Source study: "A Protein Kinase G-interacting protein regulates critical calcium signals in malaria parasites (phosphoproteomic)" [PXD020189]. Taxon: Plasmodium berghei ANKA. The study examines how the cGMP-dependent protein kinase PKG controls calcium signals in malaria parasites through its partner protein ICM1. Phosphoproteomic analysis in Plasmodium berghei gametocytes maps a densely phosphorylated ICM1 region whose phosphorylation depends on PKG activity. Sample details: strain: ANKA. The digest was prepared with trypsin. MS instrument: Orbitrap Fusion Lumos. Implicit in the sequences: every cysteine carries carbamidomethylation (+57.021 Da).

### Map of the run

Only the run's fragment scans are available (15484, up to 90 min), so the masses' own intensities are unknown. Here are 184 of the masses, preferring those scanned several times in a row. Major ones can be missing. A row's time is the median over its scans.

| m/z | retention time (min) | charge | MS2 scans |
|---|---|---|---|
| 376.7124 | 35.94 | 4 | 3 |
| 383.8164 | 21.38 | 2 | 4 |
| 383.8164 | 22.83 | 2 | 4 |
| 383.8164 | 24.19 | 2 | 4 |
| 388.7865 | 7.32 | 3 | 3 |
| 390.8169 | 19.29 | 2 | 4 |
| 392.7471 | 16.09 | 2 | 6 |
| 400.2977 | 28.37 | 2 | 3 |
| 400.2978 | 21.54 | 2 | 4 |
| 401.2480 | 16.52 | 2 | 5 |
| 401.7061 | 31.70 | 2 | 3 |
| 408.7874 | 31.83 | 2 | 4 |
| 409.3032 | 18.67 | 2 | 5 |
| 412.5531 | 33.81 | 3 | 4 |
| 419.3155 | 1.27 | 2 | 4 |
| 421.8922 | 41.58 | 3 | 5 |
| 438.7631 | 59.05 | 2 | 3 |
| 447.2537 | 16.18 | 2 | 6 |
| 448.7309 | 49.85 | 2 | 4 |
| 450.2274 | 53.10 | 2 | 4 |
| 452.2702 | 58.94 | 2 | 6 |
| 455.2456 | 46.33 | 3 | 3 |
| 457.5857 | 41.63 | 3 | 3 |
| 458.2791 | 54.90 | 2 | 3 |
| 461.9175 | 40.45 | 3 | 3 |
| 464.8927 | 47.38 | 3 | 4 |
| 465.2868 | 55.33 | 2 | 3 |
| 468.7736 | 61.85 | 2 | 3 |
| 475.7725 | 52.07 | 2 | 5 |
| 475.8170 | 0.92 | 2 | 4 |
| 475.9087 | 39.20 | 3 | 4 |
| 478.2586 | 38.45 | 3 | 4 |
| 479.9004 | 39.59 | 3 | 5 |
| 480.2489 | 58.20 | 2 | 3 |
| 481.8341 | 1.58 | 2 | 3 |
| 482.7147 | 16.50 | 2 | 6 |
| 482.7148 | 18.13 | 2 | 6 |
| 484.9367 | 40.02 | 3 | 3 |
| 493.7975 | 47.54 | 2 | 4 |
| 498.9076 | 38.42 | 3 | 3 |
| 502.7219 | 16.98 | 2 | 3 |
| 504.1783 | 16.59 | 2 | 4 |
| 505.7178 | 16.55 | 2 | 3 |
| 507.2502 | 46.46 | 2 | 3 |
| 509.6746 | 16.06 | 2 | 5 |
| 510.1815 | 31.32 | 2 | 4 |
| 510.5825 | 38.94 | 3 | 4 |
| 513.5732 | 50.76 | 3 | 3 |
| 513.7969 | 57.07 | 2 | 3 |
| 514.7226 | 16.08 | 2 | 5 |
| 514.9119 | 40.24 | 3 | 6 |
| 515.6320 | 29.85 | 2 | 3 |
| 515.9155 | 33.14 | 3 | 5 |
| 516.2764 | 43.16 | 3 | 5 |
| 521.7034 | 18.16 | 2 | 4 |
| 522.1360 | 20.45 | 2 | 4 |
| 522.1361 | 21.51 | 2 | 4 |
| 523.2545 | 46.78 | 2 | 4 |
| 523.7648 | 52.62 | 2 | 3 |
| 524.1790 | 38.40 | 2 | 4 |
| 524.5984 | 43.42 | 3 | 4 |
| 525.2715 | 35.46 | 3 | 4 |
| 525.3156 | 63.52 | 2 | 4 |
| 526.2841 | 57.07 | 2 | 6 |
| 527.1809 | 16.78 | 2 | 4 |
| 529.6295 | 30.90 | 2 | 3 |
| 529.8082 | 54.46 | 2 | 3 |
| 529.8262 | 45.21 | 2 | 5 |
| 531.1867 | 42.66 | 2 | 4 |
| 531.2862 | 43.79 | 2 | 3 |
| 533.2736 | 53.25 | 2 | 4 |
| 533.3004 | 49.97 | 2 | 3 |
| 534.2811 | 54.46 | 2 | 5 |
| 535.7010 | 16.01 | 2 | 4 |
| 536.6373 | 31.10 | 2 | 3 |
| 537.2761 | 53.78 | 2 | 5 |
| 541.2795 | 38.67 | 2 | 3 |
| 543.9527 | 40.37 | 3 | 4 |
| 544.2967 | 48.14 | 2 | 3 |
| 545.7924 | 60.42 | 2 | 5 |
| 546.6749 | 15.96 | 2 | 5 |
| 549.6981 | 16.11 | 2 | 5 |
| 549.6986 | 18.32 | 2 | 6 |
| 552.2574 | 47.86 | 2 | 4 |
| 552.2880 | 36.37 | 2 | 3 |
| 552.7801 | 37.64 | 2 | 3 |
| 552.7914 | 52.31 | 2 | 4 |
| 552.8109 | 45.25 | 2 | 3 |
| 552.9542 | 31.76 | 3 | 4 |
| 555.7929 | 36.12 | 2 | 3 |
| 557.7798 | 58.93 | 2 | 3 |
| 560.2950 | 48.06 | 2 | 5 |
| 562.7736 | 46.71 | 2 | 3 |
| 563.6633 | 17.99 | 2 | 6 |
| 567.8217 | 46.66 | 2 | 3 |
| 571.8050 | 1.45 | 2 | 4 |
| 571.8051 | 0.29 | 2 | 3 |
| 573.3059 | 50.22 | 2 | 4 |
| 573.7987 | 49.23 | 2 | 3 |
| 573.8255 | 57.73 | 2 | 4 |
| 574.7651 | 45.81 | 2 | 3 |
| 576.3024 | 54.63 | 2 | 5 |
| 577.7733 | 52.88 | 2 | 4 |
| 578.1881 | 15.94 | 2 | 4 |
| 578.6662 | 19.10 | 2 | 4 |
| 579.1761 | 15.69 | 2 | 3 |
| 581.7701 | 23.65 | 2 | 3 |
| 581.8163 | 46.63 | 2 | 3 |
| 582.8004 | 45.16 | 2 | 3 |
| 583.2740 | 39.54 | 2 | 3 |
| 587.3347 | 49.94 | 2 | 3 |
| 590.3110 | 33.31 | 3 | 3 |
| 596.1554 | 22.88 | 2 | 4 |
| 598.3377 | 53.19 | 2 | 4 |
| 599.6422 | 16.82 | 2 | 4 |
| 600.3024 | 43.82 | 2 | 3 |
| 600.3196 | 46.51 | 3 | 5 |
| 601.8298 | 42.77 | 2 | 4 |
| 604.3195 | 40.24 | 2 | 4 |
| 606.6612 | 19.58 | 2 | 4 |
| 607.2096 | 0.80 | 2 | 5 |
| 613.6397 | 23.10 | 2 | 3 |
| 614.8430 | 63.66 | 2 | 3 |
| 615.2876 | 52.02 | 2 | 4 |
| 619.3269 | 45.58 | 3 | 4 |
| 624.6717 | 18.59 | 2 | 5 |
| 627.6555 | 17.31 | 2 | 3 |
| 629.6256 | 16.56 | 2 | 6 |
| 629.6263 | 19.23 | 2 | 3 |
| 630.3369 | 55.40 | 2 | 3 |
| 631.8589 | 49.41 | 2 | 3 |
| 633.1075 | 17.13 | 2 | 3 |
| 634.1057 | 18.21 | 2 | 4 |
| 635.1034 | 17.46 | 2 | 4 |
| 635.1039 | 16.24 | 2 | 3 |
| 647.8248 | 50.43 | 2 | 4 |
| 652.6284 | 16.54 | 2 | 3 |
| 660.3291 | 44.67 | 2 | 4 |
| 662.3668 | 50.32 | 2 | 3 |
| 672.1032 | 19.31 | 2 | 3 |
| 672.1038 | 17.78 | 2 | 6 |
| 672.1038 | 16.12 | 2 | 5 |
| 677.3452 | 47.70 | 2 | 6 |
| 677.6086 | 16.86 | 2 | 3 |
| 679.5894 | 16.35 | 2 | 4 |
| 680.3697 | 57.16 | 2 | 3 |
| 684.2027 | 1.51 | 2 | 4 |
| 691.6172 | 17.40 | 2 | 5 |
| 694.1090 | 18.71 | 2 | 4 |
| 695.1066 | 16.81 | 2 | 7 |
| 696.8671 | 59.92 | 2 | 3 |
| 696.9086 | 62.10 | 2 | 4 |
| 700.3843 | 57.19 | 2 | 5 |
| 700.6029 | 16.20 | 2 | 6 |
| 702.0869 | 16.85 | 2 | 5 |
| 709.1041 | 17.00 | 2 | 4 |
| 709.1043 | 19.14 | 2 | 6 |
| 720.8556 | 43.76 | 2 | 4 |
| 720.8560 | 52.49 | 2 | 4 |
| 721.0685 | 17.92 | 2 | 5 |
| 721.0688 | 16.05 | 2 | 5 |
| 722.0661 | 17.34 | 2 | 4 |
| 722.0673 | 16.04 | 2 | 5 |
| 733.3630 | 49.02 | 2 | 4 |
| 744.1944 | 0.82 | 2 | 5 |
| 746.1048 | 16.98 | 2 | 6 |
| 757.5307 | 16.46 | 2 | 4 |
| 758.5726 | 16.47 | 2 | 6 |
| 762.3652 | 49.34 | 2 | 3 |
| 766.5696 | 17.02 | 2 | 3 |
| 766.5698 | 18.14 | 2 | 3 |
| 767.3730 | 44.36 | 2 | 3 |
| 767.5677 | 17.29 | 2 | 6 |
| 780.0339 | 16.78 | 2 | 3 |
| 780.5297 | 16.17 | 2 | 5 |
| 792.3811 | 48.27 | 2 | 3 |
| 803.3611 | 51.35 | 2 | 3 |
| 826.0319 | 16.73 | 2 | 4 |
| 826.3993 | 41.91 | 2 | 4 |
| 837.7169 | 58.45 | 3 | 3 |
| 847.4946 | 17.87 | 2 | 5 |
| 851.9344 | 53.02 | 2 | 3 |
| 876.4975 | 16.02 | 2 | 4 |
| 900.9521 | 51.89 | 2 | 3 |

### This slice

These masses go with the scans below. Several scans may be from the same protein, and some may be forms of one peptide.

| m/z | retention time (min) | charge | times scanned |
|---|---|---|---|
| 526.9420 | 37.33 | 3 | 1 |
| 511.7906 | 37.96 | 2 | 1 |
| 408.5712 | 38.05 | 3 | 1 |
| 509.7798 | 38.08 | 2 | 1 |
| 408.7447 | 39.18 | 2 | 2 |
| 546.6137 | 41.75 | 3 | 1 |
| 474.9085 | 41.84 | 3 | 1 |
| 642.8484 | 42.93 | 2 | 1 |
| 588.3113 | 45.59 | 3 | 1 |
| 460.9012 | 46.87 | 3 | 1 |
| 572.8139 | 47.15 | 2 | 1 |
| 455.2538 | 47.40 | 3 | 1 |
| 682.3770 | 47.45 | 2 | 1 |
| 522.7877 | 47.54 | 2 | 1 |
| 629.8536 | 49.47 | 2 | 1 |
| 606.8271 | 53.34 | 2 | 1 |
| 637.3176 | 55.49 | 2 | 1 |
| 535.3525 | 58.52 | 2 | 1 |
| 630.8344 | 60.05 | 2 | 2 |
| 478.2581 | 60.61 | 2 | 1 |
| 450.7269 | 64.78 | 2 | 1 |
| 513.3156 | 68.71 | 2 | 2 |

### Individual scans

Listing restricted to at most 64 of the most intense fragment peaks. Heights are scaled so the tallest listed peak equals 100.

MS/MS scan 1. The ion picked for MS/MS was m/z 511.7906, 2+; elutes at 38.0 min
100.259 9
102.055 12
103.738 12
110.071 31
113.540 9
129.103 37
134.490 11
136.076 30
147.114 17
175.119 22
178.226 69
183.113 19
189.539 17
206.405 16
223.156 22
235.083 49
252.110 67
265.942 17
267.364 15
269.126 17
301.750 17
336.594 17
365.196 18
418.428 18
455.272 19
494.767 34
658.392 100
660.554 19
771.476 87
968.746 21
Fragment assignments:
- 175.119: y1
- 658.392: y5
- 771.476: y6
- 252.110: b2
- 365.196: b3
- 235.083: b2-NH3
- 102.055: immonium E
- 110.071: immonium H
Interpretation: NHILQLER, 90%

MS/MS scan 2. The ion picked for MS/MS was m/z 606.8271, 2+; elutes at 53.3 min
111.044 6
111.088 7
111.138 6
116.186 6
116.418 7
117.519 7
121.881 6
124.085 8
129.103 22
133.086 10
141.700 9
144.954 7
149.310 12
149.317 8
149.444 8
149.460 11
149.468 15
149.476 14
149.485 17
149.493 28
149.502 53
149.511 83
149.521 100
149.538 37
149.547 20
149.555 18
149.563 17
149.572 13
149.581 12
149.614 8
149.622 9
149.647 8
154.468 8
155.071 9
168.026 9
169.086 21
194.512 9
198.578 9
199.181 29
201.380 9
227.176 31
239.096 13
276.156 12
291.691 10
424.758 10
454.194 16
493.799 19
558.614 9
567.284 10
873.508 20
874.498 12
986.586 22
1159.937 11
Fragment assignments:
- 276.156: y2
- 874.498: y7
- 454.194: b4
- 567.284: b5
- 129.103: y1-H2O
Interpretation: (-17.03)-QINDLIEKEK, 90%

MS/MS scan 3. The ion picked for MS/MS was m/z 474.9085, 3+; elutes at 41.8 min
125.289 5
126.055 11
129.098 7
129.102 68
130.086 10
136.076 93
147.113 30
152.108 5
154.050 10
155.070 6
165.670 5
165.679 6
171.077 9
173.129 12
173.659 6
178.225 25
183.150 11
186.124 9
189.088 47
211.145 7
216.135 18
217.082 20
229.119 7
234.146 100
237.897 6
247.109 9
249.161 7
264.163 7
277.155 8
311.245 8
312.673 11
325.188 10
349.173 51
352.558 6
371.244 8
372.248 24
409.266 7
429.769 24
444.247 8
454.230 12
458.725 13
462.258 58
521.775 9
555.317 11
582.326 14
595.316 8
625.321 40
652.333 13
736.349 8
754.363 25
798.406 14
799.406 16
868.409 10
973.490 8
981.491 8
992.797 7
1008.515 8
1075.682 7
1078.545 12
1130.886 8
Fragment assignments:
- 147.113: y1
- 234.146: y2
- 349.173: y3
- 462.258: y4
- 625.321: y5
- 754.363: y6
- 868.409: y7
- 981.491: y8
- 1078.545: y9
- 217.082: b2
- 555.317: b5
- 798.406: b7
- 129.102: y1-H2O
- 130.086: y1-NH3
- 216.135: y2-H2O
- 444.247: y4-H2O
- 736.349: y6-H2O
- 595.316: y10-NH3(2+)
- 652.333: b6-NH3
- 189.088: a2
- 183.150: internal-PL-CO
- 211.145: internal-PL
- 229.119: internal-LD
- 249.161: internal-YL-CO
- 277.155: internal-YL
- 325.188: internal-PLN
- 454.230: internal-PLNE
- 136.076: immonium Y
Interpretation: SEKPLNEYLDSK, 99%

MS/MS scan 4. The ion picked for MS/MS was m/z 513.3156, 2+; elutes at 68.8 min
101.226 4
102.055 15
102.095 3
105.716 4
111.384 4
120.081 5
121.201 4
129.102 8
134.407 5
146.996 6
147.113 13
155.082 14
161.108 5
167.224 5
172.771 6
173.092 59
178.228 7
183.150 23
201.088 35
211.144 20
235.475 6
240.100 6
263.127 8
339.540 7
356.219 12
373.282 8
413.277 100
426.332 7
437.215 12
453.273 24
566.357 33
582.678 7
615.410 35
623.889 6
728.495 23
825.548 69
Fragment assignments:
- 147.113: y1
- 373.282: y3
- 615.410: y5
- 728.495: y6
- 825.548: y7
- 413.277: y7(2+)
- 201.088: b2
- 129.102: y1-H2O
- 173.092: a2
- 183.150: internal-PL-CO
- 211.144: internal-PL
- 356.219: internal-LLE
- 453.273: internal-EPLL
- 566.357: internal-PLLEL
- 102.055: immonium E
Interpretation: AEPLLELIK, 99%

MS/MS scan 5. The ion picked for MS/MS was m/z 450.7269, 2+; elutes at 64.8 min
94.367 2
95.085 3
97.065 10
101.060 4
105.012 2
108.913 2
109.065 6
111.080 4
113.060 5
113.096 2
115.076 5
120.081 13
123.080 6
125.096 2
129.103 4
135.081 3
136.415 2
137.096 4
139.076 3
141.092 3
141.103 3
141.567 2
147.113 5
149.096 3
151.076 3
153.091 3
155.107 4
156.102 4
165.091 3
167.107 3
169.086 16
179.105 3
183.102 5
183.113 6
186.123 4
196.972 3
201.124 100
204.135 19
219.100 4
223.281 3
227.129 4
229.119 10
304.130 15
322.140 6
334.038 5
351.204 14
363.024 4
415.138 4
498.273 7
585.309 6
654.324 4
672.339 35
Fragment assignments:
- 147.113: y1
- 204.135: y2
- 351.204: y3
- 498.273: y4
- 585.309: y5
- 672.339: y6
- 229.119: b2
- 129.103: y1-H2O
- 186.123: y2-H2O
- 654.324: y6-H2O
- 201.124: a2
- 304.130: internal-SSF-H2O
- 322.140: internal-SSF
- 120.081: immonium F
Interpretation: DLSSFFGK, 99%

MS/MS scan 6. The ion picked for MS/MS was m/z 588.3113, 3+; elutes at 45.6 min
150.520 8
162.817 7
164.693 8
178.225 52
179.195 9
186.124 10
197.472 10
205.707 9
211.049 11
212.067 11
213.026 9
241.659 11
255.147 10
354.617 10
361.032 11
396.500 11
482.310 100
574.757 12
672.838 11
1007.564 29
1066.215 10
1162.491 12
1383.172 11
Fragment assignments:
- 482.310: y4
- 241.659: y4(2+)
- 1007.564: y9
- 255.147: y2-NH3
- 212.067: b2-NH3
- 186.124: internal-GK
Interpretation: NNNDGKLPTNNVPLPR, 60%; else anything else, 40%

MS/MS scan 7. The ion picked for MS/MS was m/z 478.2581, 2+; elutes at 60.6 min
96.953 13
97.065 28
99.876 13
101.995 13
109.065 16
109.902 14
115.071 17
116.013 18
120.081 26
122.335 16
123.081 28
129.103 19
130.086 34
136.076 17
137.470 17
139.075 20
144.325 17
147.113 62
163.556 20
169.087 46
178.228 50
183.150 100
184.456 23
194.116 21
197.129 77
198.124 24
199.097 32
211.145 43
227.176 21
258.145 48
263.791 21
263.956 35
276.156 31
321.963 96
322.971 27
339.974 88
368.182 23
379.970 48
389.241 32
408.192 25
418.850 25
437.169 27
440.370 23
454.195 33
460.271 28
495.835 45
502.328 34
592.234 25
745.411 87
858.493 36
Fragment assignments:
- 147.113: y1
- 276.156: y2
- 389.241: y3
- 502.328: y4
- 454.195: b4
- 129.103: y1-H2O
- 130.086: y1-NH3
- 258.145: y2-H2O
- 437.169: b4-NH3
- 197.129: a2
Interpretation: (-17.03)-QINDLIEK, 80%; else anything else, 20%

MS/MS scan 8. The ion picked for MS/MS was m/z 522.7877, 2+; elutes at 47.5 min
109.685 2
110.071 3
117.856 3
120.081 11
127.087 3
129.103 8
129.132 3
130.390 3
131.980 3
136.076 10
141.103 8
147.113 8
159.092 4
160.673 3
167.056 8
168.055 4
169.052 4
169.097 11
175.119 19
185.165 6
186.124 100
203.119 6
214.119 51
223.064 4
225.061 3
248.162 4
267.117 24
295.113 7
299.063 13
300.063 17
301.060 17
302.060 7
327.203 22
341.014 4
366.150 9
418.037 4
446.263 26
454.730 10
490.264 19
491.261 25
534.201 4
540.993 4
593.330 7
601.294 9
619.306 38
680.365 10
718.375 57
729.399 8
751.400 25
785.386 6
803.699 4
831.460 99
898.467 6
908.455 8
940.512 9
Fragment assignments:
- 175.119: y1
- 490.264: y4
- 619.306: y5
- 718.375: y6
- 831.460: y7
- 214.119: b2
- 327.203: b3
- 601.294: y5-H2O
- 186.124: a2
Interpretation: NVLVESIDR, 99%
Apparently also in the isolation window: M(+15.99)FASFPTTK [z=2] - y1 147.113, y2 248.162, b2 295.113, b3 366.150, y4 446.263, y5 593.330, y6 680.365, y7 751.400, y8 898.467

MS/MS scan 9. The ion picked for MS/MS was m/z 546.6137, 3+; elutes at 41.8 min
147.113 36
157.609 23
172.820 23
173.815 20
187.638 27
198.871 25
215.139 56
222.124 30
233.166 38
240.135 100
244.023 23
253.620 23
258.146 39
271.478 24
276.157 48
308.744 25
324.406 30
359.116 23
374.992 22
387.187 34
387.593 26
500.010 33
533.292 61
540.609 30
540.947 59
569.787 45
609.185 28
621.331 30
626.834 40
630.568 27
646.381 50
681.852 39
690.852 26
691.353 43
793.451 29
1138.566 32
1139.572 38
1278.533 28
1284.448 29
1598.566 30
Fragment assignments:
- 147.113: y1
- 276.157: y2
- 533.292: y4
- 646.381: y5
- 793.451: y6
- 1138.566: y9
- 569.787: y9(2+)
- 690.852: y11(2+)
- 258.146: b2
- 387.187: b3
- 681.852: b11(2+)
- 240.135: b2-H2O
- 540.609: p-H2O(3+)
- 540.947: p-NH3(3+)
- 215.139: internal-LT
- 691.353: y11(2+) iso1
- 1139.572: y9 iso1
Interpretation: EKELTDEFIKEEK, 99%

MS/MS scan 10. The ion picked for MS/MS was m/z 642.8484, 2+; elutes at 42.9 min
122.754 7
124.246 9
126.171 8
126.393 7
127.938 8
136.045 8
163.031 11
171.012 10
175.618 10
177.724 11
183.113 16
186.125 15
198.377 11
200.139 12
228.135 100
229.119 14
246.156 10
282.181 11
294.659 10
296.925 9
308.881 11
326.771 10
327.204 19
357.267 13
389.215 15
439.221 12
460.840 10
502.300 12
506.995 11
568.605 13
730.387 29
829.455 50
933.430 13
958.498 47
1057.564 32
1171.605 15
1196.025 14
Fragment assignments:
- 389.215: y3
- 502.300: y4
- 730.387: y6
- 829.455: y7
- 958.498: y8
- 1057.564: y9
- 1171.605: y10
- 228.135: b2
- 327.204: b3
- 439.221: b4-NH3
- 200.139: a2
- 229.119: internal-VE
Interpretation: INVEVNNLNQK, 99%

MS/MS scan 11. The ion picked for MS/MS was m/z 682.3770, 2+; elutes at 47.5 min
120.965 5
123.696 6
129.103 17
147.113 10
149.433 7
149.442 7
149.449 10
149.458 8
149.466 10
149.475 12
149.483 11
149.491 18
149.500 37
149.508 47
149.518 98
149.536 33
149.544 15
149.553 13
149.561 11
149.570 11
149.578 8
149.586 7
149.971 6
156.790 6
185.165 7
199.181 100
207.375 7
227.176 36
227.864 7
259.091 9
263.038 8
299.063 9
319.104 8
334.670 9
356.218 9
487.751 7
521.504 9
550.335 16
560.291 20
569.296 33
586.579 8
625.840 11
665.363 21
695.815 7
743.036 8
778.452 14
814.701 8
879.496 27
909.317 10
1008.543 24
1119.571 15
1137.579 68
Fragment assignments:
- 147.113: y1
- 550.335: y4
- 665.363: y5
- 778.452: y6
- 879.496: y7
- 1008.543: y8
- 1137.579: y9
- 569.296: y9(2+)
- 625.840: y10(2+)
- 227.176: b2
- 356.218: b3
- 129.103: y1-H2O
- 1119.571: y9-H2O
- 560.291: y9-H2O(2+)
- 199.181: a2
- 259.091: internal-EE
Interpretation: LIEETIDKFQK, 99%

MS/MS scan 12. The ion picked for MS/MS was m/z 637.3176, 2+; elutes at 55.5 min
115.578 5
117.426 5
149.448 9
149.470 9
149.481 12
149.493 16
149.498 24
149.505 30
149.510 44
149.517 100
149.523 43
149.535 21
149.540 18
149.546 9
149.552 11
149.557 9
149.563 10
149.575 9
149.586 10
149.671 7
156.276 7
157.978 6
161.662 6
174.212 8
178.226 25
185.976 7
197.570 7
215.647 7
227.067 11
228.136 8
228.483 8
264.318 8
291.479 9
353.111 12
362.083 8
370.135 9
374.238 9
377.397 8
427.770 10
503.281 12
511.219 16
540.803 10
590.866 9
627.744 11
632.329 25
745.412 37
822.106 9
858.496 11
Fragment assignments:
- 374.238: y3
- 503.281: y4
- 632.329: y5
- 745.412: y6
- 858.496: y7
- 227.067: b2-H2O
- 511.219: b5-H2O
Interpretation: EDGNILEEINK, 99%

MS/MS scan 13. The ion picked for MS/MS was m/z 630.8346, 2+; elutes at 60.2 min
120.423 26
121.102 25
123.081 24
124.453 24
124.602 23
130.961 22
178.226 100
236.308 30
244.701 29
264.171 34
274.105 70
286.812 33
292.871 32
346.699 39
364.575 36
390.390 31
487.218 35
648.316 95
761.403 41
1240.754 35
Fragment assignments:
- 648.316: y7
- 761.403: y8
- 274.105: b3
Interpretation: SDALLLGIGGCGK, 90%

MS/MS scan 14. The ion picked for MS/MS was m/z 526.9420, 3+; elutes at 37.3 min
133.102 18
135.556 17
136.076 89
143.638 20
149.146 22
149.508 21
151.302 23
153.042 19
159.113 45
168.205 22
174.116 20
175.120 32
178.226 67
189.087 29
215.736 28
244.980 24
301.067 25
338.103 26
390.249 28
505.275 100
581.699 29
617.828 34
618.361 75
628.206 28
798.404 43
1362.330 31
Compared with scan 3, the neutral mass is about 156.10 Da heavier. The peaks in common include scan 3's b7. Moved by the same mass: scan 3's y2 to 390.249 (y3 here), y3 to 505.275 (y4 here), y4 to 618.361 (y5 here).
Fragment assignments:
- 175.120: y1
- 390.249: y3
- 505.275: y4
- 618.361: y5
- 617.828: y10(2+)
- 798.404: b7
- 189.087: a2
- 136.076: immonium Y
Interpretation: SEKPLNEYLDSKR, 99%

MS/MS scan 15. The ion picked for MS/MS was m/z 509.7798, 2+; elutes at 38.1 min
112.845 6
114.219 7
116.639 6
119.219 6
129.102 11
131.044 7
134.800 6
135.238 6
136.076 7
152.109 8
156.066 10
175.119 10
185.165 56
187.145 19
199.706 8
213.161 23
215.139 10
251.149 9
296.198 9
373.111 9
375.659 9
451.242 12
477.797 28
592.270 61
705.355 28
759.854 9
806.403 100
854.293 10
Fragment assignments:
- 175.119: y1
- 592.270: y5
- 705.355: y6
- 806.403: y7
- 213.161: b2
- 451.242: y8-H2O(2+)
- 296.198: b3-H2O
- 185.165: a2
- 187.145: internal-LT-CO
- 215.139: internal-LT
Interpretation: VLTLSSNER, 99%

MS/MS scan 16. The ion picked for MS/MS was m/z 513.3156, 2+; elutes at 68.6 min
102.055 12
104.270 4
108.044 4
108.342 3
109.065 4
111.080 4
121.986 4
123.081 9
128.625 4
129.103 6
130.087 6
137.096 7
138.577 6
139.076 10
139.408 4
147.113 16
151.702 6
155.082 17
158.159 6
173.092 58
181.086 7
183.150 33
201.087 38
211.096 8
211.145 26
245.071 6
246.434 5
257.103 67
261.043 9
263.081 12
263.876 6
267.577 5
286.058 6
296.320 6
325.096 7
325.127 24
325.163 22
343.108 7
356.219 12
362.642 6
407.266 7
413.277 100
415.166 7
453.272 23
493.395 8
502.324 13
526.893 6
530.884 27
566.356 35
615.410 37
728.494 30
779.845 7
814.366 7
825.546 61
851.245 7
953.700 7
The same precursor as scan 4 and at about the same time. Recurring here: that scan's b2, y1, y5, y6, y7 and y7(2+).
Fragment assignments:
- 147.113: y1
- 502.324: y4
- 615.410: y5
- 728.494: y6
- 825.546: y7
- 413.277: y7(2+)
- 201.087: b2
- 129.103: y1-H2O
- 130.087: y1-NH3
- 173.092: a2
- 183.150: internal-PL-CO
- 211.145: internal-PL
- 356.219: internal-LLE
- 453.272: internal-EPLL
- 566.356: internal-PLLEL
- 102.055: immonium E
Interpretation: AEPLLELIK, 99%

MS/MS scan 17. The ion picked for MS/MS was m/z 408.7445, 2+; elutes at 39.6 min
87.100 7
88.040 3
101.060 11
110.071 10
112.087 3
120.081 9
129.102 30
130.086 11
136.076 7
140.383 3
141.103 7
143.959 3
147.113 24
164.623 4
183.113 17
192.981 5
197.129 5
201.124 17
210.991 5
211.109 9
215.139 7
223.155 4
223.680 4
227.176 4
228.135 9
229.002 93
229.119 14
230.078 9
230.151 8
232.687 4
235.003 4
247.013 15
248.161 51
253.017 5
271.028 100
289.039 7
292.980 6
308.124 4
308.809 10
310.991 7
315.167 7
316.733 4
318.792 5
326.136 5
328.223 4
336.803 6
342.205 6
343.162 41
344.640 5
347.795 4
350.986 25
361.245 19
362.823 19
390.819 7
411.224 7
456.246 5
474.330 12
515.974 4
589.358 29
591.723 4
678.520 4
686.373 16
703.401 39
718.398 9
Fragment assignments:
- 147.113: y1
- 248.161: y2
- 361.245: y3
- 474.330: y4
- 589.358: y5
- 703.401: y6
- 228.135: b2
- 343.162: b3
- 456.246: b4
- 129.102: y1-H2O
- 130.086: y1-NH3
- 230.151: y2-H2O
- 686.373: y6-NH3
- 211.109: b2-NH3
- 326.136: b3-NH3
- 315.167: a3
- 328.223: internal-LIT
- 342.205: internal-DLI
- 88.040: immonium D
Interpretation: LNDLITK, 98%

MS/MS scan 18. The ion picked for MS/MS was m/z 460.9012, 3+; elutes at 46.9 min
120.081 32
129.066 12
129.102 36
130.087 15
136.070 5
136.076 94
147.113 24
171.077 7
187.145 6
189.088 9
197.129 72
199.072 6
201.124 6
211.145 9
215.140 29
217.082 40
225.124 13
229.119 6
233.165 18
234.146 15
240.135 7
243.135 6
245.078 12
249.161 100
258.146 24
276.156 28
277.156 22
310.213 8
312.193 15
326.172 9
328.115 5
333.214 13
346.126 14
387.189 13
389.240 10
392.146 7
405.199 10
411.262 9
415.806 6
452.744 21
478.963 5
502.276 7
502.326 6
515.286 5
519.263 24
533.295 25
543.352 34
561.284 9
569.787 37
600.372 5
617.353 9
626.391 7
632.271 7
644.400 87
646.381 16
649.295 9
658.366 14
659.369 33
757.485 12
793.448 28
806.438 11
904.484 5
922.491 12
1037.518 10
Relative to scan 9, the neutral mass is about 257.14 Da lighter. Recurring here: that scan's y1, y2, y4, y5, y6 and y9(2+).
Fragment assignments:
- 147.113: y1
- 276.156: y2
- 405.199: y3
- 533.295: y4
- 646.381: y5
- 793.448: y6
- 922.491: y7
- 1037.518: y8
- 519.263: y8(2+)
- 569.787: y9(2+)
- 243.135: b2
- 129.102: y1-H2O
- 130.087: y1-NH3
- 258.146: y2-H2O
- 387.189: y3-H2O
- 515.286: y4-H2O
- 904.484: y7-H2O
- 452.744: y7-H2O(2+)
- 225.124: b2-H2O
- 326.172: b3-H2O
- 215.140: a2
- 328.115: internal-TDE-H2O
- 346.126: internal-TDE
- 392.146: internal-DEF
- 120.081: immonium F
Interpretation: ELTDEFIKEEK, 99%
Apparently also in the isolation window: YITPLVSK [z=2] - y2 234.146, b2 277.156, y3 333.214, y5 543.352, y6 644.400, y7 757.485

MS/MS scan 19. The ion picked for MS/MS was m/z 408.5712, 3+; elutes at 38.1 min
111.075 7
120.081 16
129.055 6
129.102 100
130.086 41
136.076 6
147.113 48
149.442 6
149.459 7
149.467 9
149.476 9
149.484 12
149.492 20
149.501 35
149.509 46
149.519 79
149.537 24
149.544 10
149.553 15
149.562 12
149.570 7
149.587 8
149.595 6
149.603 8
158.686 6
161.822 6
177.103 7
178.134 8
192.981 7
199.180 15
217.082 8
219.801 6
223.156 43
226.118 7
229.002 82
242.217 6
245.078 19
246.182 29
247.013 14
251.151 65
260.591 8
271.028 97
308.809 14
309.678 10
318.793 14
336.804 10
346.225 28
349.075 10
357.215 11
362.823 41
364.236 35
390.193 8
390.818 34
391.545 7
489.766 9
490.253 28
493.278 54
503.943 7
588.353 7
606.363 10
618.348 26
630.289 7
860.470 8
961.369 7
Fragment assignments:
- 147.113: y1
- 246.182: y2
- 490.253: y4
- 618.348: y5
- 309.678: y5(2+)
- 860.470: y7
- 251.151: b2
- 364.236: b3
- 493.278: b4
- 606.363: b5
- 489.766: b8(2+)
- 129.102: y1-H2O
- 130.086: y1-NH3
- 357.215: y3-H2O
- 346.225: b3-H2O
- 588.353: b5-H2O
- 223.156: a2
Interpretation: HLIEIKDEVK, 99%

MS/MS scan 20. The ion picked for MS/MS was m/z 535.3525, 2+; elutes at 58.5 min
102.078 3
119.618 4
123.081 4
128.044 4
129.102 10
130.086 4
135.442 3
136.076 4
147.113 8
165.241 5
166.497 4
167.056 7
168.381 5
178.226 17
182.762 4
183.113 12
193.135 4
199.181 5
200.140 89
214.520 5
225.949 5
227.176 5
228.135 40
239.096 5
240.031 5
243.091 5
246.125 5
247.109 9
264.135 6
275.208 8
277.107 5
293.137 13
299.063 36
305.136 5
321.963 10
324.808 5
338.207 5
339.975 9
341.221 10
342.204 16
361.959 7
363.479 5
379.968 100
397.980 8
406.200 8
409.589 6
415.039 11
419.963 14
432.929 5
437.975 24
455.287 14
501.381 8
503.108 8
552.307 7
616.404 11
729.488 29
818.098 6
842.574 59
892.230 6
Fragment assignments:
- 147.113: y1
- 275.208: y2
- 501.381: y4
- 616.404: y5
- 729.488: y6
- 842.574: y7
- 228.135: b2
- 341.221: b3
- 129.102: y1-H2O
- 130.086: y1-NH3
- 552.307: b5-NH3
- 200.140: a2
- 342.204: internal-IID
- 455.287: internal-IIID
Interpretation: NIIIDIIKK, 90%

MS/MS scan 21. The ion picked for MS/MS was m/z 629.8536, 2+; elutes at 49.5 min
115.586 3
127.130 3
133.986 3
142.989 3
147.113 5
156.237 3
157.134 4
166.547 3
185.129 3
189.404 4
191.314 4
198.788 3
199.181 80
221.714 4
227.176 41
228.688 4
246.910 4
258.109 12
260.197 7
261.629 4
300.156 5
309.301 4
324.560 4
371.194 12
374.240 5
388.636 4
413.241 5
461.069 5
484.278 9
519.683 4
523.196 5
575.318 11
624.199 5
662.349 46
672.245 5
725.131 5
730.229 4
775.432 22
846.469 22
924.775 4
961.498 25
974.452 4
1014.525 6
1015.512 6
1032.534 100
Fragment assignments:
- 147.113: y1
- 260.197: y2
- 374.240: y3
- 575.318: y5
- 662.349: y6
- 775.432: y7
- 846.469: y8
- 961.498: y9
- 1032.534: y10
- 227.176: b2
- 413.241: b4
- 484.278: b5
- 1014.525: y10-H2O
- 1015.512: y10-NH3
- 199.181: a2
- 157.134: internal-IA-CO
- 185.129: internal-IA
- 258.109: internal-ADA
- 300.156: internal-IAD
- 371.194: internal-IADA
Interpretation: LIADAISNSNLK, 99%

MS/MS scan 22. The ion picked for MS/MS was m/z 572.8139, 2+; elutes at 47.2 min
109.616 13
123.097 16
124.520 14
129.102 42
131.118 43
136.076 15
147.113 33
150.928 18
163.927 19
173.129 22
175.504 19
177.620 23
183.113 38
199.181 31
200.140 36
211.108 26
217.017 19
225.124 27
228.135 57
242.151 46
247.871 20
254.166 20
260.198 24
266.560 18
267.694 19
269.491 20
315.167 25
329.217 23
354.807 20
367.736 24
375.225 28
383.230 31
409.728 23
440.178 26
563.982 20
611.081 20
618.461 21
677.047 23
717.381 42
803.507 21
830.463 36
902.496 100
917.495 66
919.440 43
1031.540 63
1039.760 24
Fragment assignments:
- 147.113: y1
- 260.198: y2
- 375.225: y3
- 717.381: y6
- 830.463: y7
- 917.495: y8
- 1031.540: y9
- 228.135: b2
- 315.167: b3
- 129.102: y1-H2O
- 211.108: b2-NH3
- 200.140: a2
Interpretation: INSLENVDIK, 99%

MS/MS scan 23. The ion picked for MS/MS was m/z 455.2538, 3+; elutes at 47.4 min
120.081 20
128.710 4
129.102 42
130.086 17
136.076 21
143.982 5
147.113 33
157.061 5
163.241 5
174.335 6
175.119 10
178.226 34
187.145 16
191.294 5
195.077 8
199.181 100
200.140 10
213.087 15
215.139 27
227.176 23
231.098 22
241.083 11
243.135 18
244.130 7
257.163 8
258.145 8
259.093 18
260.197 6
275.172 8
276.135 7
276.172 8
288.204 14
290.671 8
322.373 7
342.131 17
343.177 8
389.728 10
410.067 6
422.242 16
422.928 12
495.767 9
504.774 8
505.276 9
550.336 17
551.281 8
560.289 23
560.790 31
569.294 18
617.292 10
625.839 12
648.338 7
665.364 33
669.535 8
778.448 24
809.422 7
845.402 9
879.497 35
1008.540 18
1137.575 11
Same neutral mass as scan 11, at another charge and at about the same time. Recurring here: that scan's y4, y5, y6, y7, y8, y9, y9(2+) and y10(2+).
Fragment assignments:
- 147.113: y1
- 275.172: y2
- 422.242: y3
- 550.336: y4
- 665.364: y5
- 778.448: y6
- 389.728: y6(2+)
- 879.497: y7
- 1008.540: y8
- 504.774: y8(2+)
- 1137.575: y9
- 569.294: y9(2+)
- 625.839: y10(2+)
- 227.176: b2
- 129.102: y1-H2O
- 130.086: y1-NH3
- 257.163: y2-H2O
- 258.145: y2-NH3
- 648.338: y5-NH3
- 495.767: y8-H2O(2+)
- 560.289: y9-H2O(2+)
- 199.181: a2
- 187.145: internal-TI-CO
- 213.087: internal-ET-H2O
- 215.139: internal-TI
- 231.098: internal-ET
- 241.083: internal-EE-H2O
- 243.135: internal-IE
- 244.130: internal-DK
- 259.093: internal-EE
- 276.135: internal-FQ
- 276.172: internal-KF
- 120.081: immonium F
- 505.276: y8(2+) iso1
- 560.790: y9-H2O(2+) iso1
Interpretation: LIEETIDKFQK, 99%

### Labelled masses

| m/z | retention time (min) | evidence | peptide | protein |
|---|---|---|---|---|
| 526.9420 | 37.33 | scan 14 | SEKPLNEYLDSKR | Dynein heavy chain, putative (A0A509AM69) |
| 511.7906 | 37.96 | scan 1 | NHILQLER | Dynein heavy chain, putative (A0A509AM69) |
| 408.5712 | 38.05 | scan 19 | HLIEIKDEVK | Dynein heavy chain, putative (A0A509AM69) |
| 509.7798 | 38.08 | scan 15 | VLTLSSNER | Dynein heavy chain, putative (A0A509AM69) |
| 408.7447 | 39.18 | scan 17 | LNDLITK | Dynein heavy chain, putative (A0A509AM69) |
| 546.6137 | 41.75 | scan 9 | EKELTDEFIKEEK | Dynein heavy chain, putative (A0A509AM69) |
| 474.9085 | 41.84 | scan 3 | SEKPLNEYLDSK | Dynein heavy chain, putative (A0A509AM69) |
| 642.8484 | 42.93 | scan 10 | INVEVNNLNQK | Dynein heavy chain, putative (A0A509AM69) |
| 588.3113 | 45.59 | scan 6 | NNNDGKLPTNNVPLPR (uncertain) | Dynein heavy chain, putative (A0A509AM69), if the peptide is right |
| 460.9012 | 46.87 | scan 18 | ELTDEFIKEEK | Dynein heavy chain, putative (A0A509AM69) |
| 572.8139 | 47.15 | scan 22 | INSLENVDIK | Dynein heavy chain, putative (A0A509AM69) |
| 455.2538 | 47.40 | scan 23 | LIEETIDKFQK | Dynein heavy chain, putative (A0A509AM69) |
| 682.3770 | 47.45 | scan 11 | LIEETIDKFQK | Dynein heavy chain, putative (A0A509AM69) |
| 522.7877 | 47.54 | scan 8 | NVLVESIDR | Dynein heavy chain, putative (A0A509AM69) |
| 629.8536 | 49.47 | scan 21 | LIADAISNSNLK | Dynein heavy chain, putative (A0A509AM69) |
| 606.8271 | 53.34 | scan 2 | (-17.03)-QINDLIEKEK | Dynein heavy chain, putative (A0A509AM69) |
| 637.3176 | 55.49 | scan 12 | EDGNILEEINK | Dynein heavy chain, putative (A0A509AM69) |
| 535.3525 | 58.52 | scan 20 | NIIIDIIKK | Dynein heavy chain, putative (A0A509AM69) |
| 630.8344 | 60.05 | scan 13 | SDALLLGIGGCGK | Dynein heavy chain, putative (A0A509AM69) |
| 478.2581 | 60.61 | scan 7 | (-17.03)-QINDLIEK (uncertain) | Dynein heavy chain, putative (A0A509AM69), if the peptide is right |
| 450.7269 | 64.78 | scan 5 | DLSSFFGK | Dynein heavy chain, putative (A0A509AM69) |
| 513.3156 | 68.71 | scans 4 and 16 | AEPLLELIK | Dynein heavy chain, putative (A0A509AM69) |

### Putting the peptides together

- Scans 1, 2, 3, 4, 5, 8, 9, 10, 11, 12, 13, 14, 15, 16, 17, 18, 19, 20, 21, 22 and 23: 19 peptides of Dynein heavy chain, putative (PBANKA_0925400, A0A509AM69). These scans cover residues 352-360, 797-812, 886-895, 1076-1088, 1133-1142, 1313-1323, 1467-1479, 1538-1549, 1683-1693, 1697-1704, 1925-1932, 2371-2379, 2845-2853, 2936-2948 and 3163-3183 of its 5176 residues. Scans 6 and 7 may belong here too.